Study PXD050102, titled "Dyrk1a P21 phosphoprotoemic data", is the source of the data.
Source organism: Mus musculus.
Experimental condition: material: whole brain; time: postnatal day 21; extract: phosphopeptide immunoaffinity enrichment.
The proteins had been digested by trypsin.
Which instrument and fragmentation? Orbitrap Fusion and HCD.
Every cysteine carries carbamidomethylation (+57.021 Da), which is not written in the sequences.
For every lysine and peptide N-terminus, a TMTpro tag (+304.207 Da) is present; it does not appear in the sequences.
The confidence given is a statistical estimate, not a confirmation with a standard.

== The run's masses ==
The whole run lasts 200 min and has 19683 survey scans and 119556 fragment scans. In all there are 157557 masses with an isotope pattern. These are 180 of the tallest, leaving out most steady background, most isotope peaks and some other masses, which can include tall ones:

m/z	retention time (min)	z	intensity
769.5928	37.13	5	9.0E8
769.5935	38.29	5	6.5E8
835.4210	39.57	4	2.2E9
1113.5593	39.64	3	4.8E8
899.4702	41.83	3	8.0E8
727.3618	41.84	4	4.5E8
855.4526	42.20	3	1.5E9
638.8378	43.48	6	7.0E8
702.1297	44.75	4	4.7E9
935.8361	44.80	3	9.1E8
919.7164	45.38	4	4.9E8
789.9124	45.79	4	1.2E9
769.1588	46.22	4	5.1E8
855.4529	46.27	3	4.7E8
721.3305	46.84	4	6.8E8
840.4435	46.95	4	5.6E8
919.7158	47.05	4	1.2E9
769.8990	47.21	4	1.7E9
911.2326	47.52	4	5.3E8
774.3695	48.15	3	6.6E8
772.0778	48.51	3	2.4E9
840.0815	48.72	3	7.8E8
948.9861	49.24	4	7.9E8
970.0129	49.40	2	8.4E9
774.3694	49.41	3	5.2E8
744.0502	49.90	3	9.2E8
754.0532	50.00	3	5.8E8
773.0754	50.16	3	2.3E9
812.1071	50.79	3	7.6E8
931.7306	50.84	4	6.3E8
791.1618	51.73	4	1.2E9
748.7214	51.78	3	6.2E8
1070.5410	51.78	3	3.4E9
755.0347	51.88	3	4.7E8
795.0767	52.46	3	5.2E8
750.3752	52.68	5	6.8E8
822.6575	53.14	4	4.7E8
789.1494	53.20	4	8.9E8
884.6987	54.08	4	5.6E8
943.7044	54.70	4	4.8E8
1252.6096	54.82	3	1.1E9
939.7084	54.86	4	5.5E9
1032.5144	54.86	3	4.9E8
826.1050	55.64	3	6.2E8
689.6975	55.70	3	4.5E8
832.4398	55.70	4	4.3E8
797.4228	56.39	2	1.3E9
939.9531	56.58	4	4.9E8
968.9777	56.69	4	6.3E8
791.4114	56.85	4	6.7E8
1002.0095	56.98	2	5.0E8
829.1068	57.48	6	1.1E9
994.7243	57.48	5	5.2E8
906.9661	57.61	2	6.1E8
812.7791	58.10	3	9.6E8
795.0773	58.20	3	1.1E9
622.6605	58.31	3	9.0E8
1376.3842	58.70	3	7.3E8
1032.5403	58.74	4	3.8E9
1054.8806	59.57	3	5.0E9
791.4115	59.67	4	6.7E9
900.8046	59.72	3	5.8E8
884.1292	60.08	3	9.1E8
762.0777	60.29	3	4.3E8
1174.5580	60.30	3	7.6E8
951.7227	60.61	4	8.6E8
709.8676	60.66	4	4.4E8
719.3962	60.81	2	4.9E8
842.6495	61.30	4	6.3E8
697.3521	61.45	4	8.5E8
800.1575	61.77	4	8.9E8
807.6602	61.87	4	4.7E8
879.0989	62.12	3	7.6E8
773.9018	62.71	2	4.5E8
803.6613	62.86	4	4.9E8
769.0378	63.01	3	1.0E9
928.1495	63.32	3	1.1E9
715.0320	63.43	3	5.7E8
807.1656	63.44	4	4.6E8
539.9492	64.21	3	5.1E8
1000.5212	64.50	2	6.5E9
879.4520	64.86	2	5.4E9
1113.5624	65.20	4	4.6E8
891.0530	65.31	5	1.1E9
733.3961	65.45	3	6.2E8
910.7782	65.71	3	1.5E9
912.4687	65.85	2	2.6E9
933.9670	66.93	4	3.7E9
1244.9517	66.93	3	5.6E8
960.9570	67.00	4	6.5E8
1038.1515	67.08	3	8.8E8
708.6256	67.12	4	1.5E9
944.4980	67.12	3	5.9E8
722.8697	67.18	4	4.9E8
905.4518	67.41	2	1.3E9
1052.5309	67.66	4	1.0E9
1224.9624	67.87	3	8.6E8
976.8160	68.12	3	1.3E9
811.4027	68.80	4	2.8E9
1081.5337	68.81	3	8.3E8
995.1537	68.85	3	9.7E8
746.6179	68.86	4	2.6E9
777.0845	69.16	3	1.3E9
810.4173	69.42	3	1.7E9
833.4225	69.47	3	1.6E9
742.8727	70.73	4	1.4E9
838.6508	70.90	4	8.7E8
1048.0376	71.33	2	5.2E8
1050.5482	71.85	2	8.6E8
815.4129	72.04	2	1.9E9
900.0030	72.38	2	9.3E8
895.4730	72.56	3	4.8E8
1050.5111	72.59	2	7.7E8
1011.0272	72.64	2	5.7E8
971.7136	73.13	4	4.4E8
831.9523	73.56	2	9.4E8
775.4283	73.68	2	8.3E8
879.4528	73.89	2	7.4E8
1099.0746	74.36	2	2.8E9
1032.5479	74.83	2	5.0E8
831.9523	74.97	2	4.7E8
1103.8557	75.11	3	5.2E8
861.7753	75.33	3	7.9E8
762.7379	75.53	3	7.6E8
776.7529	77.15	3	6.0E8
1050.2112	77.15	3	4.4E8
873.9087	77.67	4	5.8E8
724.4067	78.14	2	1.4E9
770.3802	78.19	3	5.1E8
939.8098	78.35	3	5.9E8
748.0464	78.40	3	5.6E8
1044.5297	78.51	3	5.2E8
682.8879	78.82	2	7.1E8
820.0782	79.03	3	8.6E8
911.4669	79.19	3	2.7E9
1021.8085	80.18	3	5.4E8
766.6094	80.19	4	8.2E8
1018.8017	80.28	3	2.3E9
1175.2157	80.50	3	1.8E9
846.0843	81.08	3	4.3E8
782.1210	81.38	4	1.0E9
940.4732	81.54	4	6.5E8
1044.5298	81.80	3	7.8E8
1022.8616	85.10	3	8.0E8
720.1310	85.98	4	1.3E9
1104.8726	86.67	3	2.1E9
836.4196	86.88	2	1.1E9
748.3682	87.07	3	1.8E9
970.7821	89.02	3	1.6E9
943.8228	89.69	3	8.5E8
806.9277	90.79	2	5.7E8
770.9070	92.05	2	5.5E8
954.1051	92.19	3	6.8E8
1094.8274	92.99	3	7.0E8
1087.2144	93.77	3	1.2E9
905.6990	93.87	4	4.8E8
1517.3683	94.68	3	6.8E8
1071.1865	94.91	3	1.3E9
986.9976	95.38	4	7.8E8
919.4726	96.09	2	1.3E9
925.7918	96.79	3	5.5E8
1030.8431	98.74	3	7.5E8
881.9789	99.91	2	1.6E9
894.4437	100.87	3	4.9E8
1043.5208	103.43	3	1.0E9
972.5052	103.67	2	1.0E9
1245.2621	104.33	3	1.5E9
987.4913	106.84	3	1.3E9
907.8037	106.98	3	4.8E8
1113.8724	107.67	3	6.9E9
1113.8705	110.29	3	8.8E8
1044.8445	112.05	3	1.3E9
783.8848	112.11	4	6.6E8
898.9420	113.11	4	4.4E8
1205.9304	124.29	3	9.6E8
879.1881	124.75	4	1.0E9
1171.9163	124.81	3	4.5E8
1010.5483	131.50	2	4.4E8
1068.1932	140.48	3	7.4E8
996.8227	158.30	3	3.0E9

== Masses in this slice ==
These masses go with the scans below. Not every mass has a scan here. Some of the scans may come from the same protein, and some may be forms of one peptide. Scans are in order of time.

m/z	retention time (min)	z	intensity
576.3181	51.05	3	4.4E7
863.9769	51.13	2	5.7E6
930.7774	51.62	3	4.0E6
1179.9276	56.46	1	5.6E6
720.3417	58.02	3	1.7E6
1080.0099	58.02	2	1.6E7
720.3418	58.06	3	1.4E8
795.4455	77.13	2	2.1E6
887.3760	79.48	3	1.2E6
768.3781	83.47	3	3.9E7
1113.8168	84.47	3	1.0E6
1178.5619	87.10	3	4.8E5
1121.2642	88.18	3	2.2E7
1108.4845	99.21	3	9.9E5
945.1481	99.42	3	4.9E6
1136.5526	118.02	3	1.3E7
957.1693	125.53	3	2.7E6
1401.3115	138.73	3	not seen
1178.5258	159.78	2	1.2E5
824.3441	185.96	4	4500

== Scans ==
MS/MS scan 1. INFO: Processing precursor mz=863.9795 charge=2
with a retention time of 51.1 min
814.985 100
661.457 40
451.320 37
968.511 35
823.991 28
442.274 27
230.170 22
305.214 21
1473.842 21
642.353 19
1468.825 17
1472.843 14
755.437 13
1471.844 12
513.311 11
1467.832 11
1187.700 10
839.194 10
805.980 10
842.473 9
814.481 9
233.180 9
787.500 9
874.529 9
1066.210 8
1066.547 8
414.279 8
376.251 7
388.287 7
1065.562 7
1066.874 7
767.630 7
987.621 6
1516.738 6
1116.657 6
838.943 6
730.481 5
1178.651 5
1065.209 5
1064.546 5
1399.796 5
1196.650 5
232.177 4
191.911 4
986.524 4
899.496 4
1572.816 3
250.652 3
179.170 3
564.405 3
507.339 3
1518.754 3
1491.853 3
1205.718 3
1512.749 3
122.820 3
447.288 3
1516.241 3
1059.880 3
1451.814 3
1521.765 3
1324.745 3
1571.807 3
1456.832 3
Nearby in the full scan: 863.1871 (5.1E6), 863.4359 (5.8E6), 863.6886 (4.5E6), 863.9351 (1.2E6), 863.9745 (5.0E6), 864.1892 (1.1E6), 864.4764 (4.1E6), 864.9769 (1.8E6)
Candidates, best first:
1. HAELSGS[+79.9663]PLK (firm)
Source protein: Metastasis-associated protein MTA3 (Mta3, Q924K8)
Identified fragments: 305.21 (cleaved tag); 414.28 (a1); 442.27 (b1); 451.32 (y1); 513.31 (b2); 564.41 (y2); 642.35 (b3); 661.46 (y3); 730.48 (y4-H3PO4); 755.44 (b4); 787.50 (y5-H3PO4); 814.99 (prec-H3PO4^2); 842.47 (b5); 874.53 (y6-H3PO4); 899.50 (b6); 968.51 (b7-H3PO4); 987.62 (y7-H3PO4); 1065.56 (b8-H3PO4); 1116.66 (y8-H3PO4); 1178.65 (b9-H3PO4); 1187.70 (y9-H3PO4)

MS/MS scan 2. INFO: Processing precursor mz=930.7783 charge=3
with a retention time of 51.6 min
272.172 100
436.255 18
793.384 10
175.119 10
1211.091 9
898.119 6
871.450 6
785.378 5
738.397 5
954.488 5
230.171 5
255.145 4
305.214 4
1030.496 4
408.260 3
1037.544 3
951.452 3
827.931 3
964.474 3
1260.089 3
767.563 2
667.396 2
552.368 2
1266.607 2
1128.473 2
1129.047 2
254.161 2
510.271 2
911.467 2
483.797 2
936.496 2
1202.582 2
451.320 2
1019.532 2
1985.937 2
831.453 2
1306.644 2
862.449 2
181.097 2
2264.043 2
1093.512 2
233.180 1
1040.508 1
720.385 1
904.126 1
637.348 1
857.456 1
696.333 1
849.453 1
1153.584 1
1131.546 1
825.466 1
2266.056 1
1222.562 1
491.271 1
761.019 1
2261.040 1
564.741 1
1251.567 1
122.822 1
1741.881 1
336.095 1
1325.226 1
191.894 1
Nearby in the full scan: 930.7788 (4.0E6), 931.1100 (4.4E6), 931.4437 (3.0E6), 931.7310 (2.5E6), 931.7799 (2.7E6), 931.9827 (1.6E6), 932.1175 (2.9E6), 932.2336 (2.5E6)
Candidates, best first:
1. MPTQSDEEKSPS[+79.9663]PTAEDPR (good)
Source protein: Metastasis-associated protein MTA3 (Mta3, Q924K8)
Identified fragments: 175.12 (y1); 254.16 (y2-H2O); 255.15 (y2-NH3); 272.17 (y2); 305.21 (cleaved tag); 408.26 (a1); 436.26 (b1); 785.38 (y7); 827.93 (b9^2); 849.45 (b5); 862.45 (b10-H2O^2); 871.45 (b10^2); 898.12 (prec-H3PO4^3); 911.47 (b11-NH3^2); 951.45 (y9-H3PO4); 954.49 (b12-H3PO4^2); 964.47 (b6); 1093.51 (b7); 1129.05 (b15-H2O^2); 1153.58 (b16-H3PO4^2); 1202.58 (b16^2); 1211.09 (b17-H3PO4^2); 1222.56 (b8); 1251.57 (b17-NH3^2); 1260.09 (b17^2); 1741.88 (b10)

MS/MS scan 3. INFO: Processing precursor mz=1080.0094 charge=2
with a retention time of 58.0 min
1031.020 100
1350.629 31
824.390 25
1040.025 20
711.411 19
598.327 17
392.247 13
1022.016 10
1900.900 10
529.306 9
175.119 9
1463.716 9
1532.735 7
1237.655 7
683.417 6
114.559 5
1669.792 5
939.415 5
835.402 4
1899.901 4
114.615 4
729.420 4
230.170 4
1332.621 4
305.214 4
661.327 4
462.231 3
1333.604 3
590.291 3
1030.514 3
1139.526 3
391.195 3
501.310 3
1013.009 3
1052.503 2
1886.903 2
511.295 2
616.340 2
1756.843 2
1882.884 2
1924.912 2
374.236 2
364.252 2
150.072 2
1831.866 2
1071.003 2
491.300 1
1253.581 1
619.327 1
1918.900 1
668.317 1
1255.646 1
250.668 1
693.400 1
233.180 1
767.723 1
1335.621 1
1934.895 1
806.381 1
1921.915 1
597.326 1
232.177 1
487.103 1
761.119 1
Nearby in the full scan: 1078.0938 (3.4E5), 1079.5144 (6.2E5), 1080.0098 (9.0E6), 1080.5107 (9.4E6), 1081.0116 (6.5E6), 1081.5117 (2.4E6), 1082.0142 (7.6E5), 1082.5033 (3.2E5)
Candidates, best first:
1. SHS[+79.9663]LPNSLDYAQASER (firm)
Source protein: Regulator of microtubule dynamics protein 3 (Rmdn3, Q3UJU9)
Identified fragments: 175.12 (y1); 305.21 (cleaved tag); 364.25 (a1); 391.20 (y3); 392.25 (b1); 462.23 (y4); 501.31 (a2); 511.30 (b2-H2O); 529.31 (b2); 590.29 (y5); 598.33 (b3-H3PO4); 619.33 (b9-H3PO4^2); 661.33 (y6); 668.32 (b9^2); 711.41 (b4-H3PO4); 806.38 (y7-H2O); 824.39 (y7); 835.40 (y15-H3PO4^2); 939.42 (y8); 1031.02 (prec-H3PO4^2); 1052.50 (y9); 1071.00 (prec-H2O^2); 1139.53 (y10); 1237.66 (b9-H3PO4); 1253.58 (y11); 1332.62 (y12-H2O); 1333.60 (y12-NH3); 1335.62 (b9); 1350.63 (y12); 1463.72 (y13); 1532.74 (y14-H3PO4); 1669.79 (y15-H3PO4)

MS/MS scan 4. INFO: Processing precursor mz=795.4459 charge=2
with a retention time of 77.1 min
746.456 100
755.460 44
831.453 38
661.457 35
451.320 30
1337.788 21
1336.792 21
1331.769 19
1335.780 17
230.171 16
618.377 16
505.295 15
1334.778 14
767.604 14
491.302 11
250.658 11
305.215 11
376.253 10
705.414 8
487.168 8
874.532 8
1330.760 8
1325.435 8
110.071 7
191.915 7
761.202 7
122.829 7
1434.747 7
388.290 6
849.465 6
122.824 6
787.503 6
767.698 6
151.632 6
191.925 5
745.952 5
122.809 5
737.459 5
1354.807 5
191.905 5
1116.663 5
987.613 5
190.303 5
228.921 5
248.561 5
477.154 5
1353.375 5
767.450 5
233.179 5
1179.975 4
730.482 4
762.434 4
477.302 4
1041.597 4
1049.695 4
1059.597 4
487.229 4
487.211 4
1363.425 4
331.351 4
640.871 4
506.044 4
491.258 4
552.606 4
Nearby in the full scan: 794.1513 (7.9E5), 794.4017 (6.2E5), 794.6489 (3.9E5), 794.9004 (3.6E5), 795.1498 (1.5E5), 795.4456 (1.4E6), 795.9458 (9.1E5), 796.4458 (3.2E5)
Compared with scan 1, the neutral mass is about 137.07 Da lighter. The peaks in common include that scan's y1 and y3. Moved by the same mass: that scan's b2 to 376.25 (b1 here), b3 to 505.30 (b2 here), b4 to 618.38 (b3 here), b5 to 705.41 (b4 here), b6 to 762.43 (b5 here).
Candidates, best first:
1. AELSGS[+79.9663]PLK (firm)
Source protein: Metastasis-associated protein MTA3 (Mta3, Q924K8)
Identified fragments: 305.22 (cleaved tag); 376.25 (b1); 451.32 (y1); 477.30 (a2); 505.30 (b2); 618.38 (b3); 661.46 (y3); 705.41 (b4); 730.48 (y4-H3PO4); 746.46 (prec-H3PO4^2); 762.43 (b5); 787.50 (y5-H3PO4); 831.45 (b6-H3PO4); 874.53 (y6-H3PO4); 987.61 (y7-H3PO4); 1041.60 (b8-H3PO4); 1116.66 (y8-H3PO4)

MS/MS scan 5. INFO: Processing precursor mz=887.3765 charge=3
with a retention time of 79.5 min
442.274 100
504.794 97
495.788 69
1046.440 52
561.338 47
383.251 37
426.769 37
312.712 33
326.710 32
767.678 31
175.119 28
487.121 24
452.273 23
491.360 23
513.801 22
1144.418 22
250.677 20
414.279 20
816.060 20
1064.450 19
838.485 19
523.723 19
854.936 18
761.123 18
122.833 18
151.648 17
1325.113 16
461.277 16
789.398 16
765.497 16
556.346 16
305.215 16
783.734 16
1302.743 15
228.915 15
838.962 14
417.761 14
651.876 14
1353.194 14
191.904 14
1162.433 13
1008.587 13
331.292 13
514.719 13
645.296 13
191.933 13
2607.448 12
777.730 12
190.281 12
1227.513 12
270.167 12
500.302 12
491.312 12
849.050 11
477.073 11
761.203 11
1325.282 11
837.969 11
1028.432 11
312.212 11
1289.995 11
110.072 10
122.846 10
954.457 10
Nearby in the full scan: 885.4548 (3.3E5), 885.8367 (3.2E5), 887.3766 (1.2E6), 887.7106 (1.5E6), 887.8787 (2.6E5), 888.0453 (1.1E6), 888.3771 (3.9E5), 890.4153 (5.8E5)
Candidates, best first:
1. HPLLSSSLYSS[+79.9663]GS[+79.9663]HGS[+79.9663]SQER (speculative)
2. HPLLSSSLYSS[+79.9663]GS[+79.9663]HGSS[+79.9663]QER (speculative)
Source protein: Transcription factor HIVEP3 (Hivep3, A2A884), if the peptide is right
Identified fragments under the best match: 110.07 (imm H); 175.12 (y1); 270.17 (b2^2); 305.22 (cleaved tag); 326.71 (b3^2); 383.25 (b4^2); 414.28 (a1); 417.76 (b5-H2O^2); 426.77 (b5^2); 442.27 (b1); 461.28 (b6-H2O^2); 504.79 (b7-H2O^2); 513.80 (b7^2); 561.34 (b8-H2O^2); 645.30 (y6-H3PO4); 651.88 (b9^2); 765.50 (b4); 1008.59 (b7-H2O); 1302.74 (b9)

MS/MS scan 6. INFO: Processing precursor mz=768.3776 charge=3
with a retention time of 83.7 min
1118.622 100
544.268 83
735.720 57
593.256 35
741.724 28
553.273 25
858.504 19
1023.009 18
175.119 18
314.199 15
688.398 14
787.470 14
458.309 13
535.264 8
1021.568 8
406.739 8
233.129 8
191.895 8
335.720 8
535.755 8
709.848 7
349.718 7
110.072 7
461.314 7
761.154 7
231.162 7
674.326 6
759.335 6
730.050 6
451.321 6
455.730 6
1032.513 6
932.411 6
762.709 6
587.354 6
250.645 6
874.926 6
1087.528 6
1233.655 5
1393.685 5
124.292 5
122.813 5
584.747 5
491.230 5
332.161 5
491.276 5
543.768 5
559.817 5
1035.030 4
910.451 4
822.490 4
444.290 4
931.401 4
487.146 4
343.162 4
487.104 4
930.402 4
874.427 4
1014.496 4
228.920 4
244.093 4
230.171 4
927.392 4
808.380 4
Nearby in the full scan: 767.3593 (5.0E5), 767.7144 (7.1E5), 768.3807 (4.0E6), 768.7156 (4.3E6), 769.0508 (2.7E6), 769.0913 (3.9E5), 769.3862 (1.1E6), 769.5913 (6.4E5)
Candidates, best first:
1. RPS[+79.9663]ANCDPYAVTEAIVR (firm)
Source protein: Glutamine synthetase (Glul, P15105)
Identified fragments: 175.12 (y1); 231.16 (b1^2); 314.20 (b3-H3PO4^2); 332.16 (PYA internal); 349.72 (b4-H3PO4^2); 406.74 (b5-H3PO4^2); 455.73 (b5^2); 458.31 (y4); 461.31 (b1); 544.27 (b7-H3PO4^2); 559.82 (y10^2); 584.75 (b7-NH3^2); 587.35 (y5); 593.26 (b7^2); 674.33 (b9-H3PO4^2); 688.40 (y6); 709.85 (b10-H3PO4^2); 735.72 (prec-H3PO4^3); 762.71 (prec-NH3^3); 787.47 (y7); 808.38 (b11^2); 858.50 (y8); 874.43 (b13-H3PO4^2); 874.93 (b13-H3PO4^2 iso1); 910.45 (b5); 1021.57 (y9); 1087.53 (b7-H3PO4); 1118.62 (y10); 1233.66 (y11); 1393.69 (y12)

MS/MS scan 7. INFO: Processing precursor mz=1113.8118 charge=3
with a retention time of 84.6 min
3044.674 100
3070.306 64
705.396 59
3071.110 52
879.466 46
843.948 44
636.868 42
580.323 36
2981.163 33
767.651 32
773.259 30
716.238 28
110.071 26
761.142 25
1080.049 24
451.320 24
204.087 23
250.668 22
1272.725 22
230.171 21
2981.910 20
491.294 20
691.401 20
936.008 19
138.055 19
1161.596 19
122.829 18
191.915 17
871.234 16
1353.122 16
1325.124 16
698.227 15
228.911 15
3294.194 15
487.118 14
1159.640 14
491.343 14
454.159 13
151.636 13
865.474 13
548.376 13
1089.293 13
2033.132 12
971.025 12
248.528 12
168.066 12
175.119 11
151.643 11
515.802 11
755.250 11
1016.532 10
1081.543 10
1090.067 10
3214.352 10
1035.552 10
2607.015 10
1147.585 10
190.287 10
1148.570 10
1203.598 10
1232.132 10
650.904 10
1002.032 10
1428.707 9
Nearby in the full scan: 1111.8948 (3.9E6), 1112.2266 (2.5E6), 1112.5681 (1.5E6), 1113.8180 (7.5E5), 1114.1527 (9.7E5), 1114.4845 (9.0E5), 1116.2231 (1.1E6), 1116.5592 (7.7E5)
Candidates, best first:
1. RENQVVELHYNAICQYM[+15.9949]GPGDS[+79.9663]DED (good)
Source protein: G-patch domain and KOW motifs-containing protein (Gpkow, Q56A08)
Identified fragments: 110.07 (imm H); 515.80 (b6^2); 580.32 (b7^2); 636.87 (b8^2); 705.40 (b9^2); 716.24 (y7-H3PO4); 773.26 (y8-H3PO4); 843.95 (b11^2); 871.23 (y8); 879.47 (b12^2); 936.01 (b13^2); 1080.05 (b15^2); 1159.64 (b7); 1272.73 (b8)

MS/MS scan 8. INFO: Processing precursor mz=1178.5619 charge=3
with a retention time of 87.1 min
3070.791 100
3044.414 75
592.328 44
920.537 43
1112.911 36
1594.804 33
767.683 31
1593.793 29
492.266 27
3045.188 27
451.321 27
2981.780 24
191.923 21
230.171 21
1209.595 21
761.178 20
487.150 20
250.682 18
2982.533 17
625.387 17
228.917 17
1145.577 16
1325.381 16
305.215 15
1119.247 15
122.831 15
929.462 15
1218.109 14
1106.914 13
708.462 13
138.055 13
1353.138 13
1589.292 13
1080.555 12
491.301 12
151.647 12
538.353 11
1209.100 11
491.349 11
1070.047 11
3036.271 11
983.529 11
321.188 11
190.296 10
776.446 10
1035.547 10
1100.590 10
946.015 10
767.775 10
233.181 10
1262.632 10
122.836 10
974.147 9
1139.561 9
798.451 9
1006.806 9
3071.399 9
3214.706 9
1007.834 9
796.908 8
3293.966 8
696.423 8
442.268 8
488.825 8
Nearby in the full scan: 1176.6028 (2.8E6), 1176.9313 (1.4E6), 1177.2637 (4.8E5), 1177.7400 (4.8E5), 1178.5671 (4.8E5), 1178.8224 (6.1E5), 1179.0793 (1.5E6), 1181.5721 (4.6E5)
Candidates, best first:
1. S[+79.9663]SGLQT[+79.9663]PECLSREGSPIPHDPDLGSK via the M+1 peak (speculative)
2. SSGLQT[+79.9663]PECLSREGS[+79.9663]PIPHDPDLGSK via the M+1 peak (speculative)
3. S[+79.9663]S[+79.9663]GLQTPECLSREGSPIPHDPDLGSK via the M+1 peak (speculative)
4. S[+79.9663]SGLQTPECLSREGS[+79.9663]PIPHDPDLGSK via the M+1 peak (speculative)
Source protein: Forkhead box protein K1 (Foxk1, P42128), if the peptide is right
Identified fragments under the best match: 305.22 (cleaved tag); 451.32 (y1); 538.35 (y2); 708.46 (y4); 920.54 (y6); 1145.58 (prec-H3PO4^3); 3044.41 (y25-NH3)

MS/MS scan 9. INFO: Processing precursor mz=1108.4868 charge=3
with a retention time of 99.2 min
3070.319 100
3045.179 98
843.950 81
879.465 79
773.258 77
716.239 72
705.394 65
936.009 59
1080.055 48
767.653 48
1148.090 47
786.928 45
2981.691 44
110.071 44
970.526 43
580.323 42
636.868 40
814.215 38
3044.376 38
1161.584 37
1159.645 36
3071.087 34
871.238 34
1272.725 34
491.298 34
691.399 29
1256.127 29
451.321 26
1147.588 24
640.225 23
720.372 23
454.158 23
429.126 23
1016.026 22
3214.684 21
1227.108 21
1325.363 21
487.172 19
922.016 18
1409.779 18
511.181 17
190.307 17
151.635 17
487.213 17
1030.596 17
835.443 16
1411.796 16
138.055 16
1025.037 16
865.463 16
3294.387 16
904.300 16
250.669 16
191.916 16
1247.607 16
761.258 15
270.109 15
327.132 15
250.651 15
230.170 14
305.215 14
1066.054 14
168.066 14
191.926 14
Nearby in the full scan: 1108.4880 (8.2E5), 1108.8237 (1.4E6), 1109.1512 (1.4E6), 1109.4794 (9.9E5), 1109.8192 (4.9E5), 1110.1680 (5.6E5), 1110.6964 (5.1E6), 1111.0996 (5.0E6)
Against scan 7, this peptide measures about 15.97 Da lighter. The peaks in common include scan 7's b8, b8^2, b9^2, b11^2, b12^2, b13^2, b15^2 and y8.
Candidates, best first:
1. RENQVVELHYNAICQYMGPGDS[+79.9663]DED (firm)
Source protein: G-patch domain and KOW motifs-containing protein (Gpkow, Q56A08)
Identified fragments: 110.07 (imm H); 270.11 (PGD internal); 305.22 (cleaved tag); 327.13 (GPGD internal); 580.32 (b7^2); 636.87 (b8^2); 705.39 (b9^2); 716.24 (y7-H3PO4); 773.26 (y8-H3PO4); 786.93 (b10^2); 814.22 (y7); 835.44 (b11-NH3^2); 843.95 (b11^2); 871.24 (y8); 879.47 (b12^2); 904.30 (y9-H3PO4); 936.01 (b13^2); 1016.03 (b14^2); 1030.60 (b6); 1080.06 (b15^2); 1159.65 (b7); 1161.58 (b16^2); 1227.11 (b17^2); 1272.73 (b8); 1409.78 (b9)

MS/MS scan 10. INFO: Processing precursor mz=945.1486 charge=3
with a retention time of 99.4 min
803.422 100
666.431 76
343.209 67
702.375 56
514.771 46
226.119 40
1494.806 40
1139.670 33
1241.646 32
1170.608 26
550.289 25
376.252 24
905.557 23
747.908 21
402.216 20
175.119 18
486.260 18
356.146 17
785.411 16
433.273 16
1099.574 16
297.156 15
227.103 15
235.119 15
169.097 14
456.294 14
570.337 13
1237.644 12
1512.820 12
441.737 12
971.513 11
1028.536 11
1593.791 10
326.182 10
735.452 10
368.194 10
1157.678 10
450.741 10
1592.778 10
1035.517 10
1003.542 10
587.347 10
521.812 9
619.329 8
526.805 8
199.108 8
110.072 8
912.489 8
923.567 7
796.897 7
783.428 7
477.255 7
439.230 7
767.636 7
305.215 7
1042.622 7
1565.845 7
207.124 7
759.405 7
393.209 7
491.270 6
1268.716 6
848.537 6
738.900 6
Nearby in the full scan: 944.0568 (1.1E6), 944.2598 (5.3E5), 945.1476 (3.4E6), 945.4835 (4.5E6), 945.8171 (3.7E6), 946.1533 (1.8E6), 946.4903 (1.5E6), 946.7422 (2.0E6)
Candidates, best first:
1. AGPGDTPAGAAAPEEPHGLS[+79.9663]PLLPAR (firm)
Source protein: Potassium channel subfamily T member 1 (Kcnt1, Q6ZPR4)
Identified fragments: 110.07 (imm H); 169.10 (PA internal); 175.12 (y1); 199.11 (TP internal); 207.12 (PH-CO internal); 226.12 (PAG internal); 227.10 (PE internal); 235.12 (PH internal); 297.16 (PAGA internal); 305.22 (cleaved tag); 326.18 (y3-NH3); 343.21 (y3); 356.15 (PEE internal); 368.19 (PAGAA internal); 376.25 (b1); 433.27 (b2); 439.23 (PAGAAA internal); 456.29 (y4); 521.81 (y10-H3PO4^2); 570.34 (y11-H3PO4^2); 587.35 (b4); 619.33 (y11^2); 666.43 (y6); 702.38 (b5); 735.45 (y7-H3PO4); 747.91 (y14-H3PO4^2); 783.43 (y15-H3PO4^2); 785.41 (b6-H2O); 796.90 (y14^2); 803.42 (b6); 848.54 (y8-H3PO4); 905.56 (y9-H3PO4); 912.49 (prec-H3PO4^3); 971.51 (b8); 1003.54 (y9); 1028.54 (b9); 1035.52 (b20-H3PO4^2); 1042.62 (y10-H3PO4); 1099.57 (b10); 1139.67 (y11-H3PO4); 1170.61 (b11); 1237.64 (y11); 1241.65 (b12); 1268.72 (y12-H3PO4); 1494.81 (y14-H3PO4); 1565.85 (y15-H3PO4); 1592.78 (y14); 1593.79 (y14 iso1)

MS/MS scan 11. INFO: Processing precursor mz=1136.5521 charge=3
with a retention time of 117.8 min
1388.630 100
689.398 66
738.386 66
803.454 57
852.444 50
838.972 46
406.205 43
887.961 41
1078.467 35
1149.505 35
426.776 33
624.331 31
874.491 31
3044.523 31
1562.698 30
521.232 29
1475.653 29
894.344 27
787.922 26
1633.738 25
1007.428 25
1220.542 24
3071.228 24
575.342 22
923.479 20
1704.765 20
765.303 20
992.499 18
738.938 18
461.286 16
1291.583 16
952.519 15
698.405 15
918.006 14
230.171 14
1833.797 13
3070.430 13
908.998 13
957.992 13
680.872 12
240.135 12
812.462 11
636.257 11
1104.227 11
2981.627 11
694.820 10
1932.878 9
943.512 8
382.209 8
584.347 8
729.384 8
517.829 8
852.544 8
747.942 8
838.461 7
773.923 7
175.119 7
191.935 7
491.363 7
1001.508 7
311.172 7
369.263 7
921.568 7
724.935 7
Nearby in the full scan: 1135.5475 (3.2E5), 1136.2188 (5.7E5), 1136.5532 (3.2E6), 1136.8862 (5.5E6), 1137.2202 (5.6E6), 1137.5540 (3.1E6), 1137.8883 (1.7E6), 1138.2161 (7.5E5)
Candidates, best first:
1. KDS[+79.9663]LDLDVEAASSPAAAALEEDDSSGR (firm)
Source protein: Regulator of microtubule dynamics protein 3 (Rmdn3, Q3UJU9)
Identified fragments: 175.12 (y1); 240.14 (PAA internal); 311.17 (PAAA internal); 369.26 (b1^2); 382.21 (PAAAA internal); 406.21 (y4); 426.78 (b2^2); 461.29 (b3-H3PO4^2); 517.83 (b4-H3PO4^2); 521.23 (y5); 575.34 (b5-H3PO4^2); 624.33 (b5^2); 636.26 (y6); 680.87 (b6^2); 689.40 (b7-H3PO4^2); 694.82 (y14^2); 729.38 (b7-H2O^2); 738.39 (b7^2); 738.94 (b8-H3PO4^2); 765.30 (y7); 787.92 (b8^2); 803.45 (b9-H3PO4^2); 838.97 (b10-H3PO4^2); 852.44 (b9^2); 852.54 (b2); 874.49 (b11-H3PO4^2); 887.96 (b10^2); 894.34 (y8); 918.01 (b12-H3PO4^2); 921.57 (b3-H3PO4); 923.48 (b11^2); 957.99 (b12-H2O^2); 1001.51 (b13-H2O^2); 1007.43 (y9); 1078.47 (y10); 1149.51 (y11); 1220.54 (y12); 1291.58 (y13); 1388.63 (y14); 1475.65 (y15); 1562.70 (y16); 1633.74 (y17); 1704.77 (y18); 1833.80 (y19); 1932.88 (y20)

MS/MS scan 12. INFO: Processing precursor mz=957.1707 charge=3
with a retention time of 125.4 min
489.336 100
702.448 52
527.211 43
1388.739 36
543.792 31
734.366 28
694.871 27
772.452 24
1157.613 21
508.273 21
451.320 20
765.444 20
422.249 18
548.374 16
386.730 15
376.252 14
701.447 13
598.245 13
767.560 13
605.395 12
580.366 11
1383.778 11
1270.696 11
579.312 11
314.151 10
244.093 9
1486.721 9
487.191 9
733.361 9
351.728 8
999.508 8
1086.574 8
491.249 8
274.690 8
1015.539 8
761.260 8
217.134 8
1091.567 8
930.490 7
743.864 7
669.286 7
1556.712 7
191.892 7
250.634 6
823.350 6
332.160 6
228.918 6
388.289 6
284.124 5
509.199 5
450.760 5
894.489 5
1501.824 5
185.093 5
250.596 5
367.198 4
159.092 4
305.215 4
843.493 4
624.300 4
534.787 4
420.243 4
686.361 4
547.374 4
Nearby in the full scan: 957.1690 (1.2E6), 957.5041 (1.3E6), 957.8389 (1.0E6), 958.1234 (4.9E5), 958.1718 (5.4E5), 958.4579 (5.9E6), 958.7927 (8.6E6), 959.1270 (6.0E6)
Candidates, best first:
1. AIPGEAGDAAILPSLS[+79.9663]QEGQEK (good)
2. AIPGEAGDAAILPS[+79.9663]LSQEGQEK (speculative)
Source protein: Regulator of microtubule dynamics protein 3 (Rmdn3, Q3UJU9)
Identified fragments under the best match: 185.09 (PS internal); 244.09 (AGD internal); 284.12 (PGE internal); 305.22 (cleaved tag); 376.25 (b1); 451.32 (y1); 489.34 (b2); 527.21 (PGEAGD internal); 580.37 (y2); 694.87 (y10-H3PO4^2); 743.86 (y10^2); 765.44 (y4); 772.45 (b5); 843.49 (b6); 894.49 (y5); 1015.54 (b8); 1086.57 (b9); 1091.57 (y7-H3PO4); 1157.61 (b10); 1270.70 (b11); 1383.78 (b12); 1388.74 (y10-H3PO4); 1486.72 (y10); 1501.82 (y11-H3PO4)

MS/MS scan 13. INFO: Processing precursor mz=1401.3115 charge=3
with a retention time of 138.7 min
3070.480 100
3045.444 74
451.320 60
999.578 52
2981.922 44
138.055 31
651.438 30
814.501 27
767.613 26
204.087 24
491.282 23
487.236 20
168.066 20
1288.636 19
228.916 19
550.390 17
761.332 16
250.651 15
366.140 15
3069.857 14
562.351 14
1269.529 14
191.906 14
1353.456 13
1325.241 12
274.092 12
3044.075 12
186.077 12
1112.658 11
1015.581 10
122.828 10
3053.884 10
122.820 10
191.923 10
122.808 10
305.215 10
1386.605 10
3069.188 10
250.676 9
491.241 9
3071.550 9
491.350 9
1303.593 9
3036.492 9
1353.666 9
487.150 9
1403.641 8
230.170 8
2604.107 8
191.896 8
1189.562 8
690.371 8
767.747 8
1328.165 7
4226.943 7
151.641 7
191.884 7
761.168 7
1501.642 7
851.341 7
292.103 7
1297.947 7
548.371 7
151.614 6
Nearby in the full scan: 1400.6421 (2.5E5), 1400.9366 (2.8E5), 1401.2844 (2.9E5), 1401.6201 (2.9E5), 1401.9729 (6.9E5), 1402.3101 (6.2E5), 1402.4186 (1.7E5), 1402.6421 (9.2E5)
Candidates, best first: unknown

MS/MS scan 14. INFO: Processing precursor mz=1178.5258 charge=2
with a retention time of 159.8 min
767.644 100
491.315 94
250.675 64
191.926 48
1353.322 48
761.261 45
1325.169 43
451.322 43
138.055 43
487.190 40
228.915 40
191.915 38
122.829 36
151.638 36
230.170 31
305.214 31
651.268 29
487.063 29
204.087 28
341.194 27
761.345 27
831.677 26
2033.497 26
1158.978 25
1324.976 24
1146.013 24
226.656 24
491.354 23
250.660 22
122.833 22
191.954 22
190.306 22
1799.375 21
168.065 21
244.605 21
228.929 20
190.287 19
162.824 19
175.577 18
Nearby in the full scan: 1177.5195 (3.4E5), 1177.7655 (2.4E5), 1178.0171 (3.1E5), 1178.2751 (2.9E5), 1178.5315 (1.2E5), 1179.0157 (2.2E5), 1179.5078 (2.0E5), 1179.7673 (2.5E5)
Candidates, best first: no peptide assigned

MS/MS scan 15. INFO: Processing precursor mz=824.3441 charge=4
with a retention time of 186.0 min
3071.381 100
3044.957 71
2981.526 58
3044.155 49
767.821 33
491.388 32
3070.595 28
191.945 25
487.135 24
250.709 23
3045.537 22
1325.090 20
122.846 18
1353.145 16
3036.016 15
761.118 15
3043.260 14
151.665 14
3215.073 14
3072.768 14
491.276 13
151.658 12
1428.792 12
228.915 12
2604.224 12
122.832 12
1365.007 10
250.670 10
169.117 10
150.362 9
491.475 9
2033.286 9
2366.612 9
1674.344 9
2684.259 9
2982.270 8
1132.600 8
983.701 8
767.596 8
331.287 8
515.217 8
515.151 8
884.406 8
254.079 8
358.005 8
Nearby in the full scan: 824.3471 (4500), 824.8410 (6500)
Candidates, best first: unassigned

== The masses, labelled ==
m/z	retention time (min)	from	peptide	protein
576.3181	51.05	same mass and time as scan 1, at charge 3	HAELSGS[+79.9663]PLK	Mta3
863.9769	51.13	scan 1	HAELSGS[+79.9663]PLK	Mta3
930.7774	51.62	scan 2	MPTQSDEEKSPS[+79.9663]PTAEDPR	Mta3
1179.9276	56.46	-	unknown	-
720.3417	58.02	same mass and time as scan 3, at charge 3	SHS[+79.9663]LPNSLDYAQASER	Rmdn3
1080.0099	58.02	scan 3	SHS[+79.9663]LPNSLDYAQASER	Rmdn3
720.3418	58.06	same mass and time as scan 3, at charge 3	SHS[+79.9663]LPNSLDYAQASER	Rmdn3
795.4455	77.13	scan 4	AELSGS[+79.9663]PLK	Mta3
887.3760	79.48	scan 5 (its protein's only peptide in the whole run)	HPLLSSSLYSS[+79.9663]GS[+79.9663]HGS[+79.9663]SQER (only a guess)	Hivep3, if the peptide is right (rests on one peptide)
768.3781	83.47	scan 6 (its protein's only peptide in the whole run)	RPS[+79.9663]ANCDPYAVTEAIVR	Glul (rests on one peptide)
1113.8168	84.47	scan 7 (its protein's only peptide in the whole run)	RENQVVELHYNAICQYM[+15.9949]GPGDS[+79.9663]DED	Gpkow (rests on one peptide)
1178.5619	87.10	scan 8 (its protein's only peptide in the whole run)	S[+79.9663]SGLQT[+79.9663]PECLSREGSPIPHDPDLGSK via the M+1 peak (only a guess)	Foxk1, if the peptide is right (rests on one peptide)
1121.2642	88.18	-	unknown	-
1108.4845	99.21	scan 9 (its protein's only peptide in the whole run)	RENQVVELHYNAICQYMGPGDS[+79.9663]DED	Gpkow (rests on one peptide)
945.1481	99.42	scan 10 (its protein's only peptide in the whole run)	AGPGDTPAGAAAPEEPHGLS[+79.9663]PLLPAR	Kcnt1 (rests on one peptide)
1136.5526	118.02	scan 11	KDS[+79.9663]LDLDVEAASSPAAAALEEDDSSGR	Rmdn3
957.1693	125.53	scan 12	AIPGEAGDAAILPSLS[+79.9663]QEGQEK (site uncertain)	Rmdn3
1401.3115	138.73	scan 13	unknown	-
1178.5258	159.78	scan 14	unknown	-
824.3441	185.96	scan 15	unknown	-

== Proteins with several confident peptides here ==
- Scans 1, 2 and 4: 3 peptides of Metastasis-associated protein MTA3 (Mta3, Q924K8). These scans cover residues 416-434 and 510-519 of its 591 residues.
- Scans 3, 11 and 12: 3 peptides of Regulator of microtubule dynamics protein 3 (Rmdn3, Q3UJU9). These scans cover residues 44-59, 68-89 and 210-236 of its 470 residues.